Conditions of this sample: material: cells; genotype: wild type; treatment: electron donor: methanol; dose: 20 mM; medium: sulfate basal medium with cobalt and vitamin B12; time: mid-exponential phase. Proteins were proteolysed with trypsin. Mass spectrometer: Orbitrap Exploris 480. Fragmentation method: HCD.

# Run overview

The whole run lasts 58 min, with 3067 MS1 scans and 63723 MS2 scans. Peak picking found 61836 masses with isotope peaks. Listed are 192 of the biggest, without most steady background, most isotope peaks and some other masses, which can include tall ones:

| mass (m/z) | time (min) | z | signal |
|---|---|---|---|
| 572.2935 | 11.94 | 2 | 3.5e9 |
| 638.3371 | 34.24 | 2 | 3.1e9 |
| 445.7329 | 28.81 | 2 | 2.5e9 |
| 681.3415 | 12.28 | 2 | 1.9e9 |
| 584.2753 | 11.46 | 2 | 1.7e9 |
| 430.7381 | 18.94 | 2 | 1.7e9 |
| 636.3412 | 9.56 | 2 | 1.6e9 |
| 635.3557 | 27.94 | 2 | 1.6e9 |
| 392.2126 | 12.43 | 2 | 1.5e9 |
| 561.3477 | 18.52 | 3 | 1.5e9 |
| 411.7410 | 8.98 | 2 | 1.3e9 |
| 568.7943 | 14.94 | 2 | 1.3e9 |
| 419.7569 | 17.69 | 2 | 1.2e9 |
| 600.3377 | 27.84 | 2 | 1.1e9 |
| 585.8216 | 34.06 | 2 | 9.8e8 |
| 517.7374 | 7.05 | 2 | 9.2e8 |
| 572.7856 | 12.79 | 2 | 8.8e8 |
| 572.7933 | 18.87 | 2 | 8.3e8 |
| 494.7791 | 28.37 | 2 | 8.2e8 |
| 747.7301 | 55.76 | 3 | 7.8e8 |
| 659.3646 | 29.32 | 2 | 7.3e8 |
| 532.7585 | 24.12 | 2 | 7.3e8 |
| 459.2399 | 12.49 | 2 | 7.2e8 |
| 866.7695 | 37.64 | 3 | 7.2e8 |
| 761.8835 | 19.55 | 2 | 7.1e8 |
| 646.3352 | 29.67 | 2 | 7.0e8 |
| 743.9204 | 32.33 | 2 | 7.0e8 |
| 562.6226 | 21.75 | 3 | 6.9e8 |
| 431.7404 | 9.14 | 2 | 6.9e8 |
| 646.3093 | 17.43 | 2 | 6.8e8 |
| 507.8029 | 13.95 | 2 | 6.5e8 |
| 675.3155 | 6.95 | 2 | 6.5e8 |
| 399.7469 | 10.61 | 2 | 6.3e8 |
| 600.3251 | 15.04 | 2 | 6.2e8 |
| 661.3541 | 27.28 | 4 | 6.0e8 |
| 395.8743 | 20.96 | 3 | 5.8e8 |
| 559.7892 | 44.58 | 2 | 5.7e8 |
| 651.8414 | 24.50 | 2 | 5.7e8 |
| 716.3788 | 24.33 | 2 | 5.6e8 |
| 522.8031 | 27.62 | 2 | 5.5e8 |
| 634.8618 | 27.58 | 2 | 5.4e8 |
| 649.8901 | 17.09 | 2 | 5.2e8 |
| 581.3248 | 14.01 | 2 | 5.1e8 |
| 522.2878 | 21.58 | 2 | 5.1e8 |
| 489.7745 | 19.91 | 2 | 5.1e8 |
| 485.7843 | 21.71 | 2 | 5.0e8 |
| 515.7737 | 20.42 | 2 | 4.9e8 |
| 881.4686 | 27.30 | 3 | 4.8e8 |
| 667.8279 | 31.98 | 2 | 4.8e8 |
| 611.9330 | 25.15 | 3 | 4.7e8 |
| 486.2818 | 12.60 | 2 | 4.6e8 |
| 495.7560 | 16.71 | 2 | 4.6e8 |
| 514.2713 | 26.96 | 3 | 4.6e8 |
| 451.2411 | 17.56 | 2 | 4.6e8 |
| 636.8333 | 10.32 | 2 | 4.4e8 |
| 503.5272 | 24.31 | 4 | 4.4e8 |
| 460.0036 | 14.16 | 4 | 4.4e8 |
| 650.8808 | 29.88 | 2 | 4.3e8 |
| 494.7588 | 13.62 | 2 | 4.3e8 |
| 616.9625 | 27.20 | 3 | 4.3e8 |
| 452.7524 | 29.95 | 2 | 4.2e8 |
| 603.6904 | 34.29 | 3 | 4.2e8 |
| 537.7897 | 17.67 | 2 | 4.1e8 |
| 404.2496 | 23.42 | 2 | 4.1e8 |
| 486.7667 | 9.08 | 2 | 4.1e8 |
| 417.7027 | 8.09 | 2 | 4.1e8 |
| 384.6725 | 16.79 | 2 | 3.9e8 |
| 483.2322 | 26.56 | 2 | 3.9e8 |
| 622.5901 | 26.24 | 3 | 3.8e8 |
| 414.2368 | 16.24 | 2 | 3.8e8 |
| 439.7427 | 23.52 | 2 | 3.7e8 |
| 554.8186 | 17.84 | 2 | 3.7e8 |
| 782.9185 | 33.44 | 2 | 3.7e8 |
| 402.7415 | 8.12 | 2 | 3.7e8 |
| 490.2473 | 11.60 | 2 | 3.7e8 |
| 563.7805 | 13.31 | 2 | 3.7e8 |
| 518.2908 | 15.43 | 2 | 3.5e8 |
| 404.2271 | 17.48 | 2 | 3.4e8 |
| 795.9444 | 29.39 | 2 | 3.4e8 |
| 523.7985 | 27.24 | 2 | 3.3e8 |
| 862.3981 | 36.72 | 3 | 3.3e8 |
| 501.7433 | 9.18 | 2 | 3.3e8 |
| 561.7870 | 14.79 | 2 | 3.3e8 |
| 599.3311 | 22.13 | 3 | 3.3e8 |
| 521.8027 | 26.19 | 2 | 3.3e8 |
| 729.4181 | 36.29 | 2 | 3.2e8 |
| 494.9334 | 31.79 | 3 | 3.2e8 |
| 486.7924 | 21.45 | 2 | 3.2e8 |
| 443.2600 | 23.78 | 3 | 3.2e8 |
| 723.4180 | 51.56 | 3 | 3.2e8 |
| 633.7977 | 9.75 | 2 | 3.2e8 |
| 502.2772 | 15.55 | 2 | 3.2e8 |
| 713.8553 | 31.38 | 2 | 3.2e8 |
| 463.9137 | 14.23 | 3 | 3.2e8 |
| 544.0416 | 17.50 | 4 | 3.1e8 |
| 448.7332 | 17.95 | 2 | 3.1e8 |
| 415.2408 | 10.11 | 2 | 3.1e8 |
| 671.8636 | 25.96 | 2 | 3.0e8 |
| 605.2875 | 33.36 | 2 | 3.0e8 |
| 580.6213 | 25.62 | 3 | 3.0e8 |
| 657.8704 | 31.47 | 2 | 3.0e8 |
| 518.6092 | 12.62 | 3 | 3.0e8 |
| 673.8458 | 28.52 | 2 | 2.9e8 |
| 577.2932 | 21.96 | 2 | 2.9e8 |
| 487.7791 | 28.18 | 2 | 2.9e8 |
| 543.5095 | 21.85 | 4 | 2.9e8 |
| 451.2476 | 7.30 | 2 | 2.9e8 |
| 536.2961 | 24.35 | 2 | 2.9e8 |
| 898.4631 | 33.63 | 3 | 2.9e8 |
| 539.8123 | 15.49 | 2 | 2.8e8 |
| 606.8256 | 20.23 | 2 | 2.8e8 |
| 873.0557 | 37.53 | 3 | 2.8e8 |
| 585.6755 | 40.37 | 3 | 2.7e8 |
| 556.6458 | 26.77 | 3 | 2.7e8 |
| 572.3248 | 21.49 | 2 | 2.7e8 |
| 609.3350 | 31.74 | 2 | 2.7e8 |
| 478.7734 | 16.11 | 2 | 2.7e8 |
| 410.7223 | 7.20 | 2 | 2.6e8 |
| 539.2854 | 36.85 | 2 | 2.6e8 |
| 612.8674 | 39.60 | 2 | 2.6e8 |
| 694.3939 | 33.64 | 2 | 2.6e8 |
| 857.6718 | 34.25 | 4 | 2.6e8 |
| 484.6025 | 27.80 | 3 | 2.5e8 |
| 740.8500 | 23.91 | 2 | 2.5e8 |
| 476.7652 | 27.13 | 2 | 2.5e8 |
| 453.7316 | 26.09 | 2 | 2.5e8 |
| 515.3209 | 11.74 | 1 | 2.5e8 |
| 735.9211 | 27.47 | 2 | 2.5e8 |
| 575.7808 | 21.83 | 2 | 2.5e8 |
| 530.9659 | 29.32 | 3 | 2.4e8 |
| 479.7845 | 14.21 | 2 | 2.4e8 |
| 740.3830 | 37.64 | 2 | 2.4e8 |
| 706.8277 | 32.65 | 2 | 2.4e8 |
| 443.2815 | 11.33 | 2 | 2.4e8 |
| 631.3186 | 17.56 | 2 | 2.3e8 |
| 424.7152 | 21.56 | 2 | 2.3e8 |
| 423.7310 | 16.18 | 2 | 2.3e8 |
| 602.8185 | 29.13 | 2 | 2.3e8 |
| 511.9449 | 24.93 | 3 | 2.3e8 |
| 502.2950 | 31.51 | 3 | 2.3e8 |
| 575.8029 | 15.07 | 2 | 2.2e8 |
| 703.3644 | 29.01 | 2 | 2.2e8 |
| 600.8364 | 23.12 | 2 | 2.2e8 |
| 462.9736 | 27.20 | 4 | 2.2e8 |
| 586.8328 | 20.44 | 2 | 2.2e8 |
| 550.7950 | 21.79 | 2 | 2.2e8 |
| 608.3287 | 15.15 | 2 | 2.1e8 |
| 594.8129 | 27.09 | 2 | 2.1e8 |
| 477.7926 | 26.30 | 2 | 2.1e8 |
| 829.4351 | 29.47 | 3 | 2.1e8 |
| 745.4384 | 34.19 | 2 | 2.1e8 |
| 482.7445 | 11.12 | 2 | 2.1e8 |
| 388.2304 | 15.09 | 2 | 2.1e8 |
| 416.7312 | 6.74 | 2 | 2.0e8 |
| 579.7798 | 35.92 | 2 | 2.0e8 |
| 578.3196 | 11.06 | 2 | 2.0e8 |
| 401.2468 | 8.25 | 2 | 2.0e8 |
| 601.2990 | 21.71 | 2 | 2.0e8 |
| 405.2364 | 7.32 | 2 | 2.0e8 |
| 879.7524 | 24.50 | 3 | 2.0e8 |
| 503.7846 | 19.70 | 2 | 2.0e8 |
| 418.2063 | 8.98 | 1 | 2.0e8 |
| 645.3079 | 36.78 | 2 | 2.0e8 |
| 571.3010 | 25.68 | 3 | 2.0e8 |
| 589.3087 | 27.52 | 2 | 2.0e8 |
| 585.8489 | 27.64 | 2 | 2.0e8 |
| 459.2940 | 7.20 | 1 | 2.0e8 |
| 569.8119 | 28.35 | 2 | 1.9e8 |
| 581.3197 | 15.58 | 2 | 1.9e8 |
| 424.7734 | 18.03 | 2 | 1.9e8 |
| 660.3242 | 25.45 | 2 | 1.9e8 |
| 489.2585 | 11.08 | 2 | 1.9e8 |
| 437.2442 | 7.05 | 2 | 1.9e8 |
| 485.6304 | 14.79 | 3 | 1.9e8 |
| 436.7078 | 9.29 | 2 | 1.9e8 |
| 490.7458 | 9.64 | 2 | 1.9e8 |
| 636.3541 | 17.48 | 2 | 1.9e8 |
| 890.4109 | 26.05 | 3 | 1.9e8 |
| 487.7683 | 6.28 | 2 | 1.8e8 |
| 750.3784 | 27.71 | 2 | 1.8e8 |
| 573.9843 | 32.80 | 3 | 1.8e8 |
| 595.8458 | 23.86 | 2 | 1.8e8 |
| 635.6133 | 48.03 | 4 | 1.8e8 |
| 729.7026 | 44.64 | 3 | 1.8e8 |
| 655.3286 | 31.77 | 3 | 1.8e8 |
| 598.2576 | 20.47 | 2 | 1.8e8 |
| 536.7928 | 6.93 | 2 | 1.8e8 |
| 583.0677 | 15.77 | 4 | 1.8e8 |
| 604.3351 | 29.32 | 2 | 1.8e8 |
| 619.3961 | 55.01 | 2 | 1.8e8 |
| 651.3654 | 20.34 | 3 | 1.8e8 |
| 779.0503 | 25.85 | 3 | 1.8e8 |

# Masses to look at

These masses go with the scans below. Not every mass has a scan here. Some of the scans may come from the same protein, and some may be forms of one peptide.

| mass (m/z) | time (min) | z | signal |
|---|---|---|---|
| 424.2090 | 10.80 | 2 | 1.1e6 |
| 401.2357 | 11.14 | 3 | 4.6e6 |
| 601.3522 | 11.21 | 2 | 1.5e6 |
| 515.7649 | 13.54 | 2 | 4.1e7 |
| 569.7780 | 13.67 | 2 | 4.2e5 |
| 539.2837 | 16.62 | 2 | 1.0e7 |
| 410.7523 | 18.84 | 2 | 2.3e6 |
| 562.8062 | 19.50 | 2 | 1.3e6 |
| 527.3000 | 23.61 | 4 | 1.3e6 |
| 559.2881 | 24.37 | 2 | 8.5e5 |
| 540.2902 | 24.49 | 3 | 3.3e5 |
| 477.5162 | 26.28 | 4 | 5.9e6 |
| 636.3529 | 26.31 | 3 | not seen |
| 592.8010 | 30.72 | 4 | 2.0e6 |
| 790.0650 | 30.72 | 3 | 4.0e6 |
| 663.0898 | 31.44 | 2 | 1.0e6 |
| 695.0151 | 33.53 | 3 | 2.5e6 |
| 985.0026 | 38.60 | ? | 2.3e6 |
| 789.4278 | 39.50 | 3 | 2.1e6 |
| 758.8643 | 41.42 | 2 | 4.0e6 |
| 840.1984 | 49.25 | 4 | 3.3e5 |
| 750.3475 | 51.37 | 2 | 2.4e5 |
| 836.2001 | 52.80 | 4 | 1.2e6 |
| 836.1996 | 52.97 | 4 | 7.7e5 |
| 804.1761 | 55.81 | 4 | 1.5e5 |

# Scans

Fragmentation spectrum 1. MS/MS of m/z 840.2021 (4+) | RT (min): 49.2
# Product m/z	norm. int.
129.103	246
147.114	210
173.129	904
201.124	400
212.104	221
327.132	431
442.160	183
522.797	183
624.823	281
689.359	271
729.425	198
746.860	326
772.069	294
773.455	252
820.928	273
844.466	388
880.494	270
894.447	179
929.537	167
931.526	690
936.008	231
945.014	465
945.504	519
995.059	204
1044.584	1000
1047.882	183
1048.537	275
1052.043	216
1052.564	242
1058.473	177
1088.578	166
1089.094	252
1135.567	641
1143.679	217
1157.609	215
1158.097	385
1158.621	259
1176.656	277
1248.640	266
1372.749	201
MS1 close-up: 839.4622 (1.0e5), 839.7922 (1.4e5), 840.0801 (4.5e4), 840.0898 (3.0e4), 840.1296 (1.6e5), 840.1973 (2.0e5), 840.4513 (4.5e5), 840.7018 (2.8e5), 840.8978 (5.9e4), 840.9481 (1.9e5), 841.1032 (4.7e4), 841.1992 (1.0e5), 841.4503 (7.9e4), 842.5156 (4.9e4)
Putative peptide: SLTIDKTAVDPNDVEM(ox)LQDLVLSAVNDGIKK, probability 90%
Protein: Nucleoid-associated protein C3Y92_11670 (C3Y92_11670, A0A4V0YQX7, Solidesulfovibrio carbinolicus)
Peak identities:
  147.114 y1
  773.455 y7
  931.526 y9
  1143.679 y11
  880.494 y16^2
  945.014 y17^2
  1052.043 y19^2
  1157.609 y21^2
  772.069 y21^3
  201.124 b2
  929.537 b9
  129.103 y1-18
  936.008 y17-18^2
  1248.640 b23-18^2
  173.129 a2
  212.104 internal PN
  327.132 internal DPN
  442.160 internal DPND

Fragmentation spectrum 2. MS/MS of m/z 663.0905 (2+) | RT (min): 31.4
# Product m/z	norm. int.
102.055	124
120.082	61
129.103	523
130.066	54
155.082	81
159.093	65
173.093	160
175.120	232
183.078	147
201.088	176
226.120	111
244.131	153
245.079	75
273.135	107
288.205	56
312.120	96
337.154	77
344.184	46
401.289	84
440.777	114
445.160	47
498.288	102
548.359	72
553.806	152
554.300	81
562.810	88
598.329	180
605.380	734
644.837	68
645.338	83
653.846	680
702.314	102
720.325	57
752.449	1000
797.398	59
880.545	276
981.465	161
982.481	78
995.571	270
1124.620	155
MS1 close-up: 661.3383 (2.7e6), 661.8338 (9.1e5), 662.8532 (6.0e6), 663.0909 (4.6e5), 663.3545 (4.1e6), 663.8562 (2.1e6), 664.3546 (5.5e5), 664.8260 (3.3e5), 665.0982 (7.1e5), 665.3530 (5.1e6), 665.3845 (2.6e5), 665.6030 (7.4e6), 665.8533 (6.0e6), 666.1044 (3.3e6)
Putative peptide: no reliable match
A peptide near this m/z would explain some peaks: EAEDKFGFLLR, charge 2, m/z 662.85; its peaks: y1 175.120, b2 201.088, y2 288.205, y3 401.289, b4 445.160, y4 548.359, y5 605.380, b6 720.325, y6 752.449, y7 880.545, y8 995.571

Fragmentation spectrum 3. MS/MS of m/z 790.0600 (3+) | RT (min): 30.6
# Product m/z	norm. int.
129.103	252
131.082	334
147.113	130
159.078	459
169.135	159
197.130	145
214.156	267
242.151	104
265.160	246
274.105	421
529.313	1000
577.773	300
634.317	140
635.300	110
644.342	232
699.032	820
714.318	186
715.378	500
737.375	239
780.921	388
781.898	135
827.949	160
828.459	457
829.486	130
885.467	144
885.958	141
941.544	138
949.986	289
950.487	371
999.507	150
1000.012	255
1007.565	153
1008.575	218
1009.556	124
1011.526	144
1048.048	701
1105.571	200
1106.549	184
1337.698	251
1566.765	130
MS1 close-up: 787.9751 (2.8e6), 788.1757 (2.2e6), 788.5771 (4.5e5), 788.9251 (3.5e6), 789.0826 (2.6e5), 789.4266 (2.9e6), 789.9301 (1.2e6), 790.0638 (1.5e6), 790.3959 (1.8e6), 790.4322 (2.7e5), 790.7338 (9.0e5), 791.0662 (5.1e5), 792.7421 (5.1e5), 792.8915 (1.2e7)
Putative peptide: SADPVEDDRLAEELLADPKER, probability 99%
Protein: Anthranilate synthase component I (C3Y92_17745, A0A4P6HU30, Solidesulfovibrio carbinolicus)
Peak identities:
  529.313 y4
  265.160 y4^2
  644.342 y5
  715.378 y6
  828.459 y7
  941.544 y8
  827.949 y14^2
  885.467 y15^2
  949.986 y16^2
  999.507 y17^2
  1048.048 y18^2
  699.032 y18^3
  1105.571 y19^2
  737.375 y19^3
  159.078 b2
  274.105 b3
  714.318 b13^2
  131.082 a2
  169.135 internal PV-28
  197.130 internal PV
  950.487 y16^2 13C
  1000.012 y17^2 13C

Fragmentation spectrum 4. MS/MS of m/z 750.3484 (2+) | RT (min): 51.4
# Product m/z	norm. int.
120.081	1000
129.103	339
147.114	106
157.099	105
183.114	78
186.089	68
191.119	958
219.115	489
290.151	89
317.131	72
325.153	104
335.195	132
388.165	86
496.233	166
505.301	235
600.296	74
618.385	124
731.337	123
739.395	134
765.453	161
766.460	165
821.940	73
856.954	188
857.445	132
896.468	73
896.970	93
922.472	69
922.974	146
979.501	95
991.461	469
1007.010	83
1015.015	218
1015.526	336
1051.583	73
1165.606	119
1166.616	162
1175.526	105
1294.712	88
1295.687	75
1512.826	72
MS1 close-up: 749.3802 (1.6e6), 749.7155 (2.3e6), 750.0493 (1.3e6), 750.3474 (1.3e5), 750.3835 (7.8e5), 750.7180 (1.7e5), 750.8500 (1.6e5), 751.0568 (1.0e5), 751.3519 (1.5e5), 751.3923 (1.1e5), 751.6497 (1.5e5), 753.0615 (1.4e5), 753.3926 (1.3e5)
Putative peptide: (pyro)-QVNPSPYMFFMR, probability 90%
Protein: Anthranilate synthase component I (C3Y92_17745, A0A4P6HU30, Solidesulfovibrio carbinolicus)
Peak identities:
  600.296 y4
  731.337 y5
  991.461 y7
  496.233 y7^2
  1175.526 y9
  325.153 b3
  183.114 a2
  120.081 F immonium
Probable co-eluting peptide: AFANMAEAFKDADVFLGLSTK, charge 3, m/z 749.38; its peaks: y1 147.114, b2 219.115, b3 290.151, y3 335.195, y5 505.301, y6 618.385, y7 765.453, y11 1165.606

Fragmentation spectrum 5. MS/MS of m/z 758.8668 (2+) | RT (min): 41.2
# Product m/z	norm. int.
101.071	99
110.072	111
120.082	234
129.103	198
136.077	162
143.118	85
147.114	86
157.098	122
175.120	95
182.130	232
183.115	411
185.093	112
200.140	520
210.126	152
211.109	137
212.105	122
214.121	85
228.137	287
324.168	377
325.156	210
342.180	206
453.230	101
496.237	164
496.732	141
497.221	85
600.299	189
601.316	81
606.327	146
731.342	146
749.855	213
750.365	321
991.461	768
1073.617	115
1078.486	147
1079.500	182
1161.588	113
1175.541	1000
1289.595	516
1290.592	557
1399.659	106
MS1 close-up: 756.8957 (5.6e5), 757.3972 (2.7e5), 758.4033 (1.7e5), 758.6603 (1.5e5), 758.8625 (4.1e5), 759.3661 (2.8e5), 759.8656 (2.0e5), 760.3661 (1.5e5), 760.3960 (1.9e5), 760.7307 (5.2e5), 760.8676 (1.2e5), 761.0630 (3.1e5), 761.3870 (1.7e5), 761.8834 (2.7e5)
Relative to scan 4, this peptide measures about 17.04 Da heavier. Shared peaks include that scan's y4, y5, y7, y7^2 and y9. Shifted by that mass: that scan's b3 to 342.180.
Putative peptide: QVNPSPYMFFMR, probability 99%
Protein: Anthranilate synthase component I (C3Y92_17745, A0A4P6HU30, Solidesulfovibrio carbinolicus)
Peak identities:
  175.120 y1
  453.230 y3
  600.299 y4
  731.342 y5
  991.461 y7
  496.237 y7^2
  1078.486 y8
  1175.541 y9
  1289.595 y10
  228.137 b2
  342.180 b3
  210.126 b2-18
  211.109 b2-17
  324.168 b3-18
  325.156 b3-17
  101.071 a1
  200.140 a2
  749.855 p-18^2
  157.098 internal PS-28
  185.093 internal PS
  212.105 internal NP
  214.121 internal VN
  120.082 F immonium
  136.077 Y immonium
  1290.592 y10 13C

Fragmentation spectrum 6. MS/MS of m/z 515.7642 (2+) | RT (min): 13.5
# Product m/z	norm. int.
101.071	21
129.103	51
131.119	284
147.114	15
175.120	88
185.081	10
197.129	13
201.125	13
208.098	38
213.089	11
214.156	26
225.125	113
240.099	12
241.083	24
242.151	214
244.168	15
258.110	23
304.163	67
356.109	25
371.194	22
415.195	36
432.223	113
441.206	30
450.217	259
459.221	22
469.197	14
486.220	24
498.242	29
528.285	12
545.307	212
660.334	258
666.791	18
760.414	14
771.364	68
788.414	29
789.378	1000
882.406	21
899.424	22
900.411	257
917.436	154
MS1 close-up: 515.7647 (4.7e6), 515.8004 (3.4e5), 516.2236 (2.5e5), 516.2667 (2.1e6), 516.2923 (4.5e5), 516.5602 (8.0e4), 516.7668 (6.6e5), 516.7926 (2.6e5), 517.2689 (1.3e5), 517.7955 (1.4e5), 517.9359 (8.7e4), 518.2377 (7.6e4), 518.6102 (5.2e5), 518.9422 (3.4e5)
Putative peptide: LQEDLQER, probability 99%
Protein: Nucleoid-associated protein C3Y92_11670 (C3Y92_11670, A0A4V0YQX7, Solidesulfovibrio carbinolicus)
Peak identities:
  175.120 y1
  304.163 y2
  432.223 y3
  545.307 y4
  660.334 y5
  789.378 y6
  917.436 y7
  459.221 y7^2
  242.151 b2
  371.194 b3
  486.220 b4
  415.195 y3-17
  528.285 y4-17
  771.364 y6-18
  899.424 y7-18
  900.411 y7-17
  450.217 y7-18^2
  225.125 b2-17
  469.197 b4-17
  214.156 a2
  240.099 internal QE-18
  258.110 internal QE
  101.071 Q immonium

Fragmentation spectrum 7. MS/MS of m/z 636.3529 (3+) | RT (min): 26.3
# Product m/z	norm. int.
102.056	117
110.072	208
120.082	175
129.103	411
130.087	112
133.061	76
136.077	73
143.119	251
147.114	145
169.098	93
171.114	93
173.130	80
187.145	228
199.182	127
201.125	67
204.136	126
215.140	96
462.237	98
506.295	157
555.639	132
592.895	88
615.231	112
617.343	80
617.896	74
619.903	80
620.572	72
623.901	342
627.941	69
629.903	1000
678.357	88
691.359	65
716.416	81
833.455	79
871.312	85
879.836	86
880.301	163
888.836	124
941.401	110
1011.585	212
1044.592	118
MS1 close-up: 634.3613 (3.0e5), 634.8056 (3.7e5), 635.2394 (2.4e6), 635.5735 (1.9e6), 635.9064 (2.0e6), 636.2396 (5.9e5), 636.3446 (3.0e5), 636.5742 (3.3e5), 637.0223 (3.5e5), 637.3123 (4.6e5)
Putative peptide: IEHANIFAPMNRPVLGK, probability 90%
Protein: Anthranilate synthase component I (C3Y92_17745, A0A4P6HU30, Solidesulfovibrio carbinolicus)
Peak identities:
  147.114 y1
  204.136 y2
  1011.585 y9
  506.295 y9^2
  678.357 b6
  129.103 y1-18
  130.087 y1-17
  215.140 a2
  102.056 E immonium
  110.072 H immonium
  120.082 F immonium

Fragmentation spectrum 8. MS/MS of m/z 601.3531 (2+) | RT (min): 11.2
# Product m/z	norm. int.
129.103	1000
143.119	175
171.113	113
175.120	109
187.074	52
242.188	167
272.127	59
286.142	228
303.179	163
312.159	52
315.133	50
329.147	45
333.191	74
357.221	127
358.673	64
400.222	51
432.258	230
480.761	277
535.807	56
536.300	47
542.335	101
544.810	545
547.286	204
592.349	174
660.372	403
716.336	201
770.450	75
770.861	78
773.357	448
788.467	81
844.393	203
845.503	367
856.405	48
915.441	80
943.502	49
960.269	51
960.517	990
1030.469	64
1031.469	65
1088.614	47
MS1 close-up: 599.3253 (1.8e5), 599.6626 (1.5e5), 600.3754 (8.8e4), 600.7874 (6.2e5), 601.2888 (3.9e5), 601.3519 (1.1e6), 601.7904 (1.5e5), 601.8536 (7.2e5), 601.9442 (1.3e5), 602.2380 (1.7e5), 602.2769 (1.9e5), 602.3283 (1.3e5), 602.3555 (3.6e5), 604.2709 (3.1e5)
Putative peptide: LKDGKLDVSAR, probability 99%
Protein: Anthranilate synthase component I (C3Y92_17745, A0A4P6HU30, Solidesulfovibrio carbinolicus)
Peak identities:
  175.120 y1
  333.191 y3
  432.258 y4
  547.286 y5
  660.372 y6
  788.467 y7
  960.517 y9
  480.761 y9^2
  1088.614 y10
  544.810 y10^2
  242.188 b2
  542.335 b5
  770.450 b7
  535.807 y10-18^2
  536.300 y10-17^2
  592.349 p-18^2
Probable co-eluting peptide: GLDAAGPNSDQR, charge 2, m/z 600.79; its peaks: b2 171.113, b3 286.142, y2 303.179, y6 716.336, y7 773.357, y8 844.393

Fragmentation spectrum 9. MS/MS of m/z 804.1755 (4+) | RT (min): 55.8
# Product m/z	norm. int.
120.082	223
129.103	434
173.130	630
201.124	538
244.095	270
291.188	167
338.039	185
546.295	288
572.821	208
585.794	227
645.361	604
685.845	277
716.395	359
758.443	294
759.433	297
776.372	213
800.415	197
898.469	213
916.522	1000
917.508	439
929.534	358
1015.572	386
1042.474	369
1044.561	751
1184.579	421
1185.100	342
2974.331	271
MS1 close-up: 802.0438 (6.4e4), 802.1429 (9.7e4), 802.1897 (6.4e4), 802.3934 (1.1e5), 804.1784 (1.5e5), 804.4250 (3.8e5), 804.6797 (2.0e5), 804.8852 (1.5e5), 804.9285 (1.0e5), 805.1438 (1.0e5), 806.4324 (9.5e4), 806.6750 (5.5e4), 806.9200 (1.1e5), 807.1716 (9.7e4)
Putative peptide: SLTIDKTAVDPNDVEMLQDLVLSAVNDGIK, probability 90%
Protein: Nucleoid-associated protein C3Y92_11670 (C3Y92_11670, A0A4V0YQX7, Solidesulfovibrio carbinolicus)
Peak identities:
  546.295 y5
  645.361 y6
  716.395 y7
  916.522 y9
  1015.572 y10
  201.124 b2
  759.433 b7
  929.534 b9
  1044.561 b10
  685.845 b13^2
  129.103 y1-18
  173.130 a2
  244.095 internal QD

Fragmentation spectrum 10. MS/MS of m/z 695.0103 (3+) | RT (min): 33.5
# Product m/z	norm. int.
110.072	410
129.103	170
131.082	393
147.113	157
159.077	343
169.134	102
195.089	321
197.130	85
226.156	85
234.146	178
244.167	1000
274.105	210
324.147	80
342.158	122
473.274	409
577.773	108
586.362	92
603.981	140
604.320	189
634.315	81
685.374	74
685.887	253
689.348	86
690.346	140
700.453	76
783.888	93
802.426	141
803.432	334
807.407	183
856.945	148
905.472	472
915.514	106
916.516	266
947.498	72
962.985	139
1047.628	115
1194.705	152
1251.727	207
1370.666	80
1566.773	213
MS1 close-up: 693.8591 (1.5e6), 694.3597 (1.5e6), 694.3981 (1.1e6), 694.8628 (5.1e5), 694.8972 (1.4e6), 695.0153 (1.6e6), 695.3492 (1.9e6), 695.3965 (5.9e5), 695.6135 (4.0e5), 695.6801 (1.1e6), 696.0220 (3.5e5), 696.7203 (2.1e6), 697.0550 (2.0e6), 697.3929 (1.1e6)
Relative to scan 3, the neutral mass is about 285.15 Da lighter. Recurring here: that scan's b2 and b3. Shifted by that mass, divided by the ion's charge: that scan's y4 to 244.167 (y2 here), y14^2 to 685.374 (y12^2 here), y16^2 to 807.407 (y14^2 here), y17^2 to 856.945 (y15^2 here), y18^2 to 905.472 (y16^2 here).
Putative peptide: SADPVEDDRLAEELLADPK, probability 90%
Protein: Anthranilate synthase component I (C3Y92_17745, A0A4P6HU30, Solidesulfovibrio carbinolicus)
Peak identities:
  147.113 y1
  244.167 y2
  685.374 y12^2
  807.407 y14^2
  856.945 y15^2
  905.472 y16^2
  603.981 y16^3
  962.985 y17^2
  159.077 b2
  274.105 b3
  129.103 y1-18
  226.156 y2-18
  131.082 a2
  604.320 y16^3 13C
Probable co-eluting peptide: HGFSFIILPAASK, charge 2, m/z 694.39; its peaks: b2 195.089, y2 234.146, b3 342.158, y5 473.274, y6 586.362, b6 689.348, b7 802.426, b8 915.514

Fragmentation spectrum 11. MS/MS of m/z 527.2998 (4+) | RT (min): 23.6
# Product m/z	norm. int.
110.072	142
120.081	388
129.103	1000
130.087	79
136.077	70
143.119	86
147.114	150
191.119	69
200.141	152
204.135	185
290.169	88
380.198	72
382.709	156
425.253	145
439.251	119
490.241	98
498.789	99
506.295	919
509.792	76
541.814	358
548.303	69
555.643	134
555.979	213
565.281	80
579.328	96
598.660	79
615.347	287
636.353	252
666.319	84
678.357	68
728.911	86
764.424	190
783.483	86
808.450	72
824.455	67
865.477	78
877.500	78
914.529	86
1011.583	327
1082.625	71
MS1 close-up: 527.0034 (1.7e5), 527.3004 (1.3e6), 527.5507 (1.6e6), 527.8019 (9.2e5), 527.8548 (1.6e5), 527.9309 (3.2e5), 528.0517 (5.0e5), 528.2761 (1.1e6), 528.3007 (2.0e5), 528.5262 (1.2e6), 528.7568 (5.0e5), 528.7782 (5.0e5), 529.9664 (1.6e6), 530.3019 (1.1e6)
Against scan 7, the neutral mass is about 199.13 Da heavier. Shared peaks include scan 7's y1, y2, y9 and y9^2. Moved by the same mass: scan 7's b6 to 877.500 (b8 here).
Putative peptide: AKIEHANIFAPMNRPVLGK, probability 99%
Protein: Anthranilate synthase component I (C3Y92_17745, A0A4P6HU30, Solidesulfovibrio carbinolicus)
Peak identities:
  147.114 y1
  204.135 y2
  783.483 y7
  914.529 y8
  1011.583 y9
  506.295 y9^2
  1082.625 y10
  541.814 y10^2
  615.347 y11^2
  728.911 y13^2
  764.424 y14^2
  555.643 y15^3
  598.660 y16^3
  636.353 y17^3
  200.141 b2
  579.328 b5
  290.169 b5^2
  382.709 b7^2
  877.500 b8
  439.251 b8^2
  548.303 b10^2
  129.103 y1-18
  130.087 y1-17
  824.455 y15-17^2
  380.198 internal IEH
  110.072 H immonium
  120.081 F immonium
  555.979 y15^3 13C

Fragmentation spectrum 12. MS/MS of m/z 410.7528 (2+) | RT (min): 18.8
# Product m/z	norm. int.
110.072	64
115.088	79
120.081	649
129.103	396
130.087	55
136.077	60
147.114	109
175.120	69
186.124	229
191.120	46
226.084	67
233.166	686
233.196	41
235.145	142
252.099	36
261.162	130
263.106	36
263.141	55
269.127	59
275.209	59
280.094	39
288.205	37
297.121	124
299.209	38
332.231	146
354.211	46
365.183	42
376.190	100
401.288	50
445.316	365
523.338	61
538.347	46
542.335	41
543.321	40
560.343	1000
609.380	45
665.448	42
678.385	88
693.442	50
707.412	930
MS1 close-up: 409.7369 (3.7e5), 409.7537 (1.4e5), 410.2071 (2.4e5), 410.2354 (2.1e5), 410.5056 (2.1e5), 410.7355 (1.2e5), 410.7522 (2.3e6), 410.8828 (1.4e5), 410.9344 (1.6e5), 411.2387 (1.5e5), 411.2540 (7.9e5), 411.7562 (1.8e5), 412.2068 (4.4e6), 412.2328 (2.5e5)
Putative peptide: LFDLGKK, probability 99%
Protein: Uncharacterized protein (C3Y92_09290, A0A4P6HKF3, Solidesulfovibrio carbinolicus)
Peak identities:
  147.114 y1
  275.209 y2
  332.231 y3
  445.316 y4
  560.343 y5
  707.412 y6
  354.211 y6^2
  261.162 b2
  376.190 b3
  129.103 y1-18
  130.087 y1-17
  542.335 y5-18
  543.321 y5-17
  233.166 a2
  186.124 internal GK
  263.106 internal FD
  299.209 internal LGK
  120.081 F immonium

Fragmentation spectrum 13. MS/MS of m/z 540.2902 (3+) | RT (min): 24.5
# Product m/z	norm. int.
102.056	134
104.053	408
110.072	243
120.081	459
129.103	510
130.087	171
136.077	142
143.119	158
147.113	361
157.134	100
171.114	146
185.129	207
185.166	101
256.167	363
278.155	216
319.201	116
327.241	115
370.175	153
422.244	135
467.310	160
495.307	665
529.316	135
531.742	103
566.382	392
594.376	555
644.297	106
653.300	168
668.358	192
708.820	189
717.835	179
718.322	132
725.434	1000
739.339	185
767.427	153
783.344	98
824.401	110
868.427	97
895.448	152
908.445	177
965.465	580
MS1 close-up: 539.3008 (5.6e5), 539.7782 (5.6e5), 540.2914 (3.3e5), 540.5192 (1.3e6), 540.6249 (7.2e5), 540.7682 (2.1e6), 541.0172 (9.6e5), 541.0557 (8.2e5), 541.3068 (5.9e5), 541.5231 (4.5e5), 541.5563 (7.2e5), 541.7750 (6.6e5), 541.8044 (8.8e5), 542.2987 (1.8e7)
Putative peptide: FSHVMHIVSYVTAK, probability 90%
Protein: Anthranilate synthase component I (C3Y92_17745, A0A4P6HU30, Solidesulfovibrio carbinolicus)
Peak identities:
  147.113 y1
  319.201 y3
  668.358 y6
  767.427 y7
  739.339 b6
  370.175 b6^2
  129.103 y1-18
  130.087 y1-17
  104.053 M immonium
  110.072 H immonium
  120.081 F immonium
  136.077 Y immonium

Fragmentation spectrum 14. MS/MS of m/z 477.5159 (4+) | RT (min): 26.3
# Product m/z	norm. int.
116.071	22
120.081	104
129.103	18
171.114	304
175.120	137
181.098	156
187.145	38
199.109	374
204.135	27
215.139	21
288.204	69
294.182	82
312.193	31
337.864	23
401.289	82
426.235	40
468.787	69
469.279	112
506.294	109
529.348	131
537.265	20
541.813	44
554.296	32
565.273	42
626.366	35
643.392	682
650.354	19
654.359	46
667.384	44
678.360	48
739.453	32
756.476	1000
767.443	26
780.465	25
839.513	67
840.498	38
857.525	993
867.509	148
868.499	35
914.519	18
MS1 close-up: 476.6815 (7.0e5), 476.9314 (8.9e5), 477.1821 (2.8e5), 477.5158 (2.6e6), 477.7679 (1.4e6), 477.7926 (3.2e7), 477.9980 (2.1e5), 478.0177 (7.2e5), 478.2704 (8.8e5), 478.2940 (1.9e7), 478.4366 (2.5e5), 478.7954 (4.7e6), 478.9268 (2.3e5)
The same neutral mass as scan 7, in a different charge state and at about the same time. The peaks in common include scan 7's b6, y2 and y9^2.
Putative peptide: IEHANIFAPMNRPVLGK, probability 90%
Protein: Anthranilate synthase component I (C3Y92_17745, A0A4P6HU30, Solidesulfovibrio carbinolicus)
Peak identities:
  204.135 y2
  914.519 y8
  506.294 y9^2
  337.864 y9^3
  541.813 y10^2
  565.273 b5
  678.360 b6
  129.103 y1-18
  215.139 a2
  120.081 F immonium
Probable co-eluting peptide: PTINQLIR, charge 2, m/z 477.79; its peaks: y1 175.120, b2 199.109, y2 288.204, b3 312.193, y3 401.289, b4 426.235, y4 529.348, b5 554.296, y5 643.392, b6 667.384, y6 756.476, b7 780.465, y7 857.525

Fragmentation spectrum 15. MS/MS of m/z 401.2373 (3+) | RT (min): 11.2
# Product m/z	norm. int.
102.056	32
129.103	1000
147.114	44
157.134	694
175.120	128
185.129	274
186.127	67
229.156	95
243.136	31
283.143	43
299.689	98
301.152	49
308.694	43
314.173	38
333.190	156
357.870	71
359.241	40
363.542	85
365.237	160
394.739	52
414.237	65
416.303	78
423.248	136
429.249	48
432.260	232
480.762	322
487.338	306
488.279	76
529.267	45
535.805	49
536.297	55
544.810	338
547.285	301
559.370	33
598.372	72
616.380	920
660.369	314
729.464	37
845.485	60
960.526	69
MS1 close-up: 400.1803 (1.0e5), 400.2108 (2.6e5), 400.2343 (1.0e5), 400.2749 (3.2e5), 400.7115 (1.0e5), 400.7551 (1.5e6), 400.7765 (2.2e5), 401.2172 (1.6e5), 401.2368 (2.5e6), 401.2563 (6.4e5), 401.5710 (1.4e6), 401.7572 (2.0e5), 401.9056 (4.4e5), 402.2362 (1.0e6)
Same neutral mass as scan 8, at another charge and at about the same time. Recurring here: that scan's y1, y3, y4, y5, y6, y9^2 and y10^2.
Putative peptide: LKDGKLDVSAR, probability 99%
Protein: Anthranilate synthase component I (C3Y92_17745, A0A4P6HU30, Solidesulfovibrio carbinolicus)
Peak identities:
  175.120 y1
  333.190 y3
  432.260 y4
  547.285 y5
  660.369 y6
  394.739 y7^2
  845.485 y8
  423.248 y8^2
  480.762 y9^2
  544.810 y10^2
  363.542 y10^3
  414.237 b4
  535.805 y10-18^2
  536.297 y10-17^2
  301.152 internal KDG
  429.249 internal KDGK

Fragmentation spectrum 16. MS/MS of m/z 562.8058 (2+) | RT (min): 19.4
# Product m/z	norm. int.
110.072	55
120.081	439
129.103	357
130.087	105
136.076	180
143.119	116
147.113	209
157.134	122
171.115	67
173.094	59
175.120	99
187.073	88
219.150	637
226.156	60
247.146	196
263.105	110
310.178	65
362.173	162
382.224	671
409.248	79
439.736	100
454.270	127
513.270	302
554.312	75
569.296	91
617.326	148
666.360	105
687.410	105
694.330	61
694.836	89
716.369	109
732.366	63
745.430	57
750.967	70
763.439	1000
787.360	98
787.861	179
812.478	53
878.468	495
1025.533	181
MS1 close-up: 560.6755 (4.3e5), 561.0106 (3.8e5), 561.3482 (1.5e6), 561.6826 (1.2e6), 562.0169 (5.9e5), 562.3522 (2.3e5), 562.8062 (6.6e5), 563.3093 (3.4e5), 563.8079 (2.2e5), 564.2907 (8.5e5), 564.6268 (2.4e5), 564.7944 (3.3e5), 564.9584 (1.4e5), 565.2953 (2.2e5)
Putative peptide: VFDPKEVYK, probability 99%
Protein: Phosphoribosyl-AMP cyclohydrolase (hisI, A0A4P6HG97, Solidesulfovibrio carbinolicus)
Peak identities:
  147.113 y1
  310.178 y2
  409.248 y3
  763.439 y6
  382.224 y6^2
  878.468 y7
  439.736 y7^2
  1025.533 y8
  513.270 y8^2
  247.146 b2
  362.173 b3
  716.369 b6
  129.103 y1-18
  130.087 y1-17
  745.430 y6-18
  219.150 a2
  226.156 internal PK
  263.105 internal FD
  454.270 internal PKEV
  120.081 F immonium
  136.076 Y immonium

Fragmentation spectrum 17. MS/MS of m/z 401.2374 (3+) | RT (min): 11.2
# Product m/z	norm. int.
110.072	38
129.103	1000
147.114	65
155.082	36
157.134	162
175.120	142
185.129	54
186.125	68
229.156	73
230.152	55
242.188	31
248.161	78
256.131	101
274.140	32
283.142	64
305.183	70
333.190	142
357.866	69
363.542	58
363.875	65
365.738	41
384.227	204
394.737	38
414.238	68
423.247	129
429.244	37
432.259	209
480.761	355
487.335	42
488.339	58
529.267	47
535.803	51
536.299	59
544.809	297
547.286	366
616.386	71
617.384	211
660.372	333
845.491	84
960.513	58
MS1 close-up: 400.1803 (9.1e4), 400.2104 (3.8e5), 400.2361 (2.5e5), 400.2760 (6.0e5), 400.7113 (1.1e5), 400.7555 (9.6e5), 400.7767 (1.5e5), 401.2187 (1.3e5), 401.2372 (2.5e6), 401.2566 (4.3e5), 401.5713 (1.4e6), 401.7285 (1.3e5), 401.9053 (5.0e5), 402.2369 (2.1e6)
The same precursor as scan 15 and at about the same time. The peaks in common include that scan's y5, y6, y7^2, y8, y8^2, y9^2, y10^2 and y10^3.
Putative peptide: LKDGKLDVSAR, probability 99%
Protein: Anthranilate synthase component I (C3Y92_17745, A0A4P6HU30, Solidesulfovibrio carbinolicus)
Peak identities:
  175.120 y1
  333.190 y3
  432.259 y4
  547.286 y5
  660.372 y6
  394.737 y7^2
  845.491 y8
  423.247 y8^2
  960.513 y9
  480.761 y9^2
  544.809 y10^2
  363.542 y10^3
  242.188 b2
  414.238 b4
  535.803 y10-18^2
  536.299 y10-17^2
  186.125 internal GK
  363.875 y10^3 13C

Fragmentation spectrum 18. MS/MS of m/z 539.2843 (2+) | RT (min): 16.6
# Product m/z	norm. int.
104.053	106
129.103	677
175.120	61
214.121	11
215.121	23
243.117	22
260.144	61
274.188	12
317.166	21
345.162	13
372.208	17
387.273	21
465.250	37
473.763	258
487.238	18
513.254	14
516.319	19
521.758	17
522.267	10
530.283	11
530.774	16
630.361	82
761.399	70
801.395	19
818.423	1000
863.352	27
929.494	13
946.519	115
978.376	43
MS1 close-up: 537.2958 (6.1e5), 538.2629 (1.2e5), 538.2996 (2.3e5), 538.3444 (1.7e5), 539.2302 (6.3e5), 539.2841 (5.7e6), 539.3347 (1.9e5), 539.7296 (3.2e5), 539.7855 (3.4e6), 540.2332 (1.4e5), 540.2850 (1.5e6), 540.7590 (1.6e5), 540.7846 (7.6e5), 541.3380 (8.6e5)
Putative peptide: MKGMNELVR, probability 99%
Protein: Nucleoid-associated protein C3Y92_11670 (C3Y92_11670, A0A4V0YQX7, Solidesulfovibrio carbinolicus)
Peak identities:
  175.120 y1
  274.188 y2
  387.273 y3
  516.319 y4
  630.361 y5
  761.399 y6
  818.423 y7
  946.519 y8
  473.763 y8^2
  260.144 b2
  317.166 b3
  801.395 y7-17
  929.494 y8-17
  465.250 y8-17^2
  243.117 b2-17
  530.283 p-18^2
  530.774 p-17^2
  104.053 M immonium

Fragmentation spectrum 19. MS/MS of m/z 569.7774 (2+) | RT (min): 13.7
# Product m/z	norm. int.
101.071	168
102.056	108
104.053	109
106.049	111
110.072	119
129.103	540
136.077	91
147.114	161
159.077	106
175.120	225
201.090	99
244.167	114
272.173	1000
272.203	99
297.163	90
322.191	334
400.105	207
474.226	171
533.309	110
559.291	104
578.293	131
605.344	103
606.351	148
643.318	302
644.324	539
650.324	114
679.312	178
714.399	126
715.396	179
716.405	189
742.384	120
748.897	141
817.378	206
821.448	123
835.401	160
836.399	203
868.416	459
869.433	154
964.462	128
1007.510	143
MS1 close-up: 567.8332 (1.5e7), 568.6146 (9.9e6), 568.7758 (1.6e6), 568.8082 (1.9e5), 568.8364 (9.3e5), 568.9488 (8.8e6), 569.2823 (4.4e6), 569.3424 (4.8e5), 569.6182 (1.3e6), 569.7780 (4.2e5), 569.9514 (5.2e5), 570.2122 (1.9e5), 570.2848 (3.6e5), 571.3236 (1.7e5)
Putative peptide: not identified

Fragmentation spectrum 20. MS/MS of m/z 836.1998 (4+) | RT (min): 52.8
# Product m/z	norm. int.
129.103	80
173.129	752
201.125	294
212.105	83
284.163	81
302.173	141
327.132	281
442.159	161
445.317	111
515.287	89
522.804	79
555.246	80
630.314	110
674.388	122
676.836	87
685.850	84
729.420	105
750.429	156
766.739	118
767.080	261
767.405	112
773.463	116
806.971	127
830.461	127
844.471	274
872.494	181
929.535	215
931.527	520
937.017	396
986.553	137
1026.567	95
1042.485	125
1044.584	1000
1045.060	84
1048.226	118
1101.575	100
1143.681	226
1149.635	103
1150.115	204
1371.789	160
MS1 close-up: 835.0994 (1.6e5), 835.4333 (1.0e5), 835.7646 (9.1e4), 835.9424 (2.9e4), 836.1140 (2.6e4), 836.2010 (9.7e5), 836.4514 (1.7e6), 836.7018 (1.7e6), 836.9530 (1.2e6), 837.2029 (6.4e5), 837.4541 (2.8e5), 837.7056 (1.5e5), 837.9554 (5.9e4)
Compared with scan 1, this peptide measures about 16.01 Da lighter. Recurring here: that scan's b2, b9, y7, y9 and y11. Moved by the same mass, divided by the ion's charge: that scan's y16^2 to 872.494, y17^2 to 937.017, y21^3 to 766.739.
Putative peptide: SLTIDKTAVDPNDVEMLQDLVLSAVNDGIKK, probability 99%
Protein: Nucleoid-associated protein C3Y92_11670 (C3Y92_11670, A0A4V0YQX7, Solidesulfovibrio carbinolicus)
Peak identities:
  445.317 y4
  674.388 y6
  773.463 y7
  931.527 y9
  522.804 y10^2
  1143.681 y11
  1371.789 y13
  750.429 y14^2
  806.971 y15^2
  872.494 y16^2
  937.017 y17^2
  986.553 y18^2
  766.739 y21^3
  201.125 b2
  302.173 b3
  830.461 b8
  929.535 b9
  685.850 b13^2
  129.103 y1-18
  284.163 b3-18
  1026.567 b10-18
  676.836 b13-18^2
  173.129 a2
  212.105 internal PN
  327.132 internal DPN
  442.159 internal DPND
  555.246 internal PNDVE
  767.080 y21^3 13C

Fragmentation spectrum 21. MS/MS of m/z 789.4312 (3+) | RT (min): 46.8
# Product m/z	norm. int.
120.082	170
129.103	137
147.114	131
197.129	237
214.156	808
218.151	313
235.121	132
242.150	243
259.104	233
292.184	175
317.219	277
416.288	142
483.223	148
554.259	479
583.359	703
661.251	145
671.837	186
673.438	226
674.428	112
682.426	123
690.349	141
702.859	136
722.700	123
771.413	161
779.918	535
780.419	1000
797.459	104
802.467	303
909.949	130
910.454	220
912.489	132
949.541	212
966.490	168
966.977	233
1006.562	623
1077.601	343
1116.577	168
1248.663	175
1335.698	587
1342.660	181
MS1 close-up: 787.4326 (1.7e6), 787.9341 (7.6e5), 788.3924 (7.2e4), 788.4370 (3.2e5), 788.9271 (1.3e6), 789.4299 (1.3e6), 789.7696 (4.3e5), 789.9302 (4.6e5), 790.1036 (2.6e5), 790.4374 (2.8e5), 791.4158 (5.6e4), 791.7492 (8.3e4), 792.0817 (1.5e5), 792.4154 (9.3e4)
Putative peptide: AVLTDLNILAPEGFDDVPPITR, probability 90%
Protein: Anthranilate synthase component I (C3Y92_17745, A0A4P6HU30, Solidesulfovibrio carbinolicus)
Peak identities:
  583.359 y5
  292.184 y5^2
  682.426 y6
  797.459 y7
  912.489 y8
  1116.577 y10
  1342.660 y12
  671.837 y12^2
  780.419 y7-17
  661.251 internal PEGFDD
  120.082 F immonium
Probable co-eluting peptide: QISGNAGFEGSIVVAK, charge 2, m/z 788.93; its peaks: y1 147.114, y2 218.151, b2 242.150, y3 317.219, y4 416.288, y8 802.467, y9 949.541, y10 1006.562, y11 1077.601, y13 1248.663, y14 1335.698

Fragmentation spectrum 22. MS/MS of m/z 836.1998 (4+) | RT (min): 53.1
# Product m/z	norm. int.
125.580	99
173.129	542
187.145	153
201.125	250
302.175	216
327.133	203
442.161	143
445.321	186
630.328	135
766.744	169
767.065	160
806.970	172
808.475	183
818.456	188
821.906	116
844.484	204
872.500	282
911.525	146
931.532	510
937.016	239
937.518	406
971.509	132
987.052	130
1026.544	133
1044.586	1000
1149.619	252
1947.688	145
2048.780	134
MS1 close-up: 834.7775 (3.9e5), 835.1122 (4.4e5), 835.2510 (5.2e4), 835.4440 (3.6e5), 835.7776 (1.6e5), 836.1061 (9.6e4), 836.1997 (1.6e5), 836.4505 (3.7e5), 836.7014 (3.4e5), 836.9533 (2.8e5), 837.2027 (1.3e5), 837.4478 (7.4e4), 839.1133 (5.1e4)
The same precursor as scan 20 and at about the same time. Shared peaks include that scan's b2, b3, y4, y9, y15^2, y16^2, y17^2 and y21^3.
Putative peptide: SLTIDKTAVDPNDVEMLQDLVLSAVNDGIKK, probability 90%
Protein: Nucleoid-associated protein C3Y92_11670 (C3Y92_11670, A0A4V0YQX7, Solidesulfovibrio carbinolicus)
Peak identities:
  445.321 y4
  844.484 y8
  931.532 y9
  1044.586 y10
  806.970 y15^2
  872.500 y16^2
  937.016 y17^2
  1149.619 y21^2
  766.744 y21^3
  201.125 b2
  302.175 b3
  911.525 b9-18
  1026.544 b10-18
  173.129 a2
  327.133 internal DPN
  442.161 internal DPND
  937.518 y17^2 13C

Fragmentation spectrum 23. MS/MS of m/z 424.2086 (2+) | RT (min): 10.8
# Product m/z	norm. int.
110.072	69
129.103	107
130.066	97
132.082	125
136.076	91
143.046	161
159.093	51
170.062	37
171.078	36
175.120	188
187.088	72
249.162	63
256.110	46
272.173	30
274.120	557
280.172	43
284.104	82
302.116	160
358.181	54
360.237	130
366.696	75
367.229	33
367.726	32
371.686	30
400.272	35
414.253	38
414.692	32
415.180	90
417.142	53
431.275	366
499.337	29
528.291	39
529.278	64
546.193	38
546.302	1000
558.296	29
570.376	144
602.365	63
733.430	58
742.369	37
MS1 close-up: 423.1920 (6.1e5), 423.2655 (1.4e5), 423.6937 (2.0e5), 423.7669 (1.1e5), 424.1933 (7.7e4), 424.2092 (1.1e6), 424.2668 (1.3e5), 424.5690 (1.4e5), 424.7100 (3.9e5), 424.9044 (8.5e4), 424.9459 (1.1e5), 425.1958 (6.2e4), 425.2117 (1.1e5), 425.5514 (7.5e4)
Putative peptide: not identified

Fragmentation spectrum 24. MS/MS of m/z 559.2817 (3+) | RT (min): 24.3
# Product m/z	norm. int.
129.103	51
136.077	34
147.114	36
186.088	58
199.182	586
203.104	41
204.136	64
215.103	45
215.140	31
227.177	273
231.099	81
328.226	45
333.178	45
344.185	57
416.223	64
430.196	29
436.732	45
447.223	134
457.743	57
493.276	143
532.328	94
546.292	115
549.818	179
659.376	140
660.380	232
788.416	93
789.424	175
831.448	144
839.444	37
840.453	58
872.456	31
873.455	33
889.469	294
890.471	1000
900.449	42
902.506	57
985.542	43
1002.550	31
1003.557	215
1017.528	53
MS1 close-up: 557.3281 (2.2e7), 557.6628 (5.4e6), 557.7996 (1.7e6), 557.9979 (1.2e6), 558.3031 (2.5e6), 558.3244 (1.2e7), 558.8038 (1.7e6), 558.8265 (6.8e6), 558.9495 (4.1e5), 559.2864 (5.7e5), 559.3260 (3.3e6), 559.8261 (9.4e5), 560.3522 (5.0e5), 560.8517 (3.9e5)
Putative peptide: unassigned
A peptide near this m/z would explain some peaks: ILTELVNEGK, charge 2, m/z 558.32; its peaks: y1 147.114, y2 204.136, b2 227.177, b3 328.226, y3 333.178, y4 447.223, y6 659.376, y7 788.416, y8 889.469, y9 1002.550

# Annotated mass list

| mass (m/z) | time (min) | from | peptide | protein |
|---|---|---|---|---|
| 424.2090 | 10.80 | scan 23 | unassigned | - |
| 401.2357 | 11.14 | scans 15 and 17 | LKDGKLDVSAR | Anthranilate synthase component I (A0A4P6HU30) |
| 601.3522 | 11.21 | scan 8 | LKDGKLDVSAR | Anthranilate synthase component I (A0A4P6HU30) |
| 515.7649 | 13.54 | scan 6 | LQEDLQER | Nucleoid-associated protein C3Y92_11670 (A0A4V0YQX7) |
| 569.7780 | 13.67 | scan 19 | unassigned | - |
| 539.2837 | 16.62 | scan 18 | MKGMNELVR | Nucleoid-associated protein C3Y92_11670 (A0A4V0YQX7) |
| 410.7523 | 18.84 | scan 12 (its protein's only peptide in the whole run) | LFDLGKK | Uncharacterized protein (A0A4P6HKF3) (rests on one peptide) |
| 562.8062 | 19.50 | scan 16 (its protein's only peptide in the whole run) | VFDPKEVYK | hisI (rests on one peptide) |
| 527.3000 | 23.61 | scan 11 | AKIEHANIFAPMNRPVLGK | Anthranilate synthase component I (A0A4P6HU30) |
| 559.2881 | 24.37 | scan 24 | unassigned | - |
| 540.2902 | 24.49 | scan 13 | FSHVMHIVSYVTAK | Anthranilate synthase component I (A0A4P6HU30) |
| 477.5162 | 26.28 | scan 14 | IEHANIFAPMNRPVLGK | Anthranilate synthase component I (A0A4P6HU30) |
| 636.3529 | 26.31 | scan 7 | IEHANIFAPMNRPVLGK | Anthranilate synthase component I (A0A4P6HU30) |
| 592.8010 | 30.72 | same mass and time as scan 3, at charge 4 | SADPVEDDRLAEELLADPKER | Anthranilate synthase component I (A0A4P6HU30) |
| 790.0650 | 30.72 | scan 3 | SADPVEDDRLAEELLADPKER | Anthranilate synthase component I (A0A4P6HU30) |
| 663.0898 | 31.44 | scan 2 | unassigned | - |
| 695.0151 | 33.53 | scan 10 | SADPVEDDRLAEELLADPK | Anthranilate synthase component I (A0A4P6HU30) |
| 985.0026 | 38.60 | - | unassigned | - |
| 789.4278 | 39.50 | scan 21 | AVLTDLNILAPEGFDDVPPITR | Anthranilate synthase component I (A0A4P6HU30) |
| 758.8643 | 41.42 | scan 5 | QVNPSPYMFFMR | Anthranilate synthase component I (A0A4P6HU30) |
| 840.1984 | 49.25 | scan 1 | SLTIDKTAVDPNDVEM(ox)LQDLVLSAVNDGIKK | Nucleoid-associated protein C3Y92_11670 (A0A4V0YQX7) |
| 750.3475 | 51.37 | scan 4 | (pyro)-QVNPSPYMFFMR | Anthranilate synthase component I (A0A4P6HU30) |
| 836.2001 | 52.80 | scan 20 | SLTIDKTAVDPNDVEMLQDLVLSAVNDGIKK | Nucleoid-associated protein C3Y92_11670 (A0A4V0YQX7) |
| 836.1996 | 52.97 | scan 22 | SLTIDKTAVDPNDVEMLQDLVLSAVNDGIKK | Nucleoid-associated protein C3Y92_11670 (A0A4V0YQX7) |
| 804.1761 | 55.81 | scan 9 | SLTIDKTAVDPNDVEMLQDLVLSAVNDGIK | Nucleoid-associated protein C3Y92_11670 (A0A4V0YQX7) |

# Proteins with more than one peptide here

- Scans 1, 6, 9, 18, 20 and 22: 4 peptides of Nucleoid-associated protein C3Y92_11670 (C3Y92_11670, A0A4V0YQX7, Solidesulfovibrio carbinolicus). These scans cover residues 1-9, 21-28 and 51-81 of its 103 residues.
- Scans 3, 4, 5, 7, 8, 10, 11, 13, 14, 15, 17 and 21: 8 peptides of Anthranilate synthase component I (C3Y92_17745, A0A4P6HU30, Solidesulfovibrio carbinolicus). These scans cover residues 61-71, 92-113, 171-189, 241-252, 286-306 and 340-353 of its 472 residues.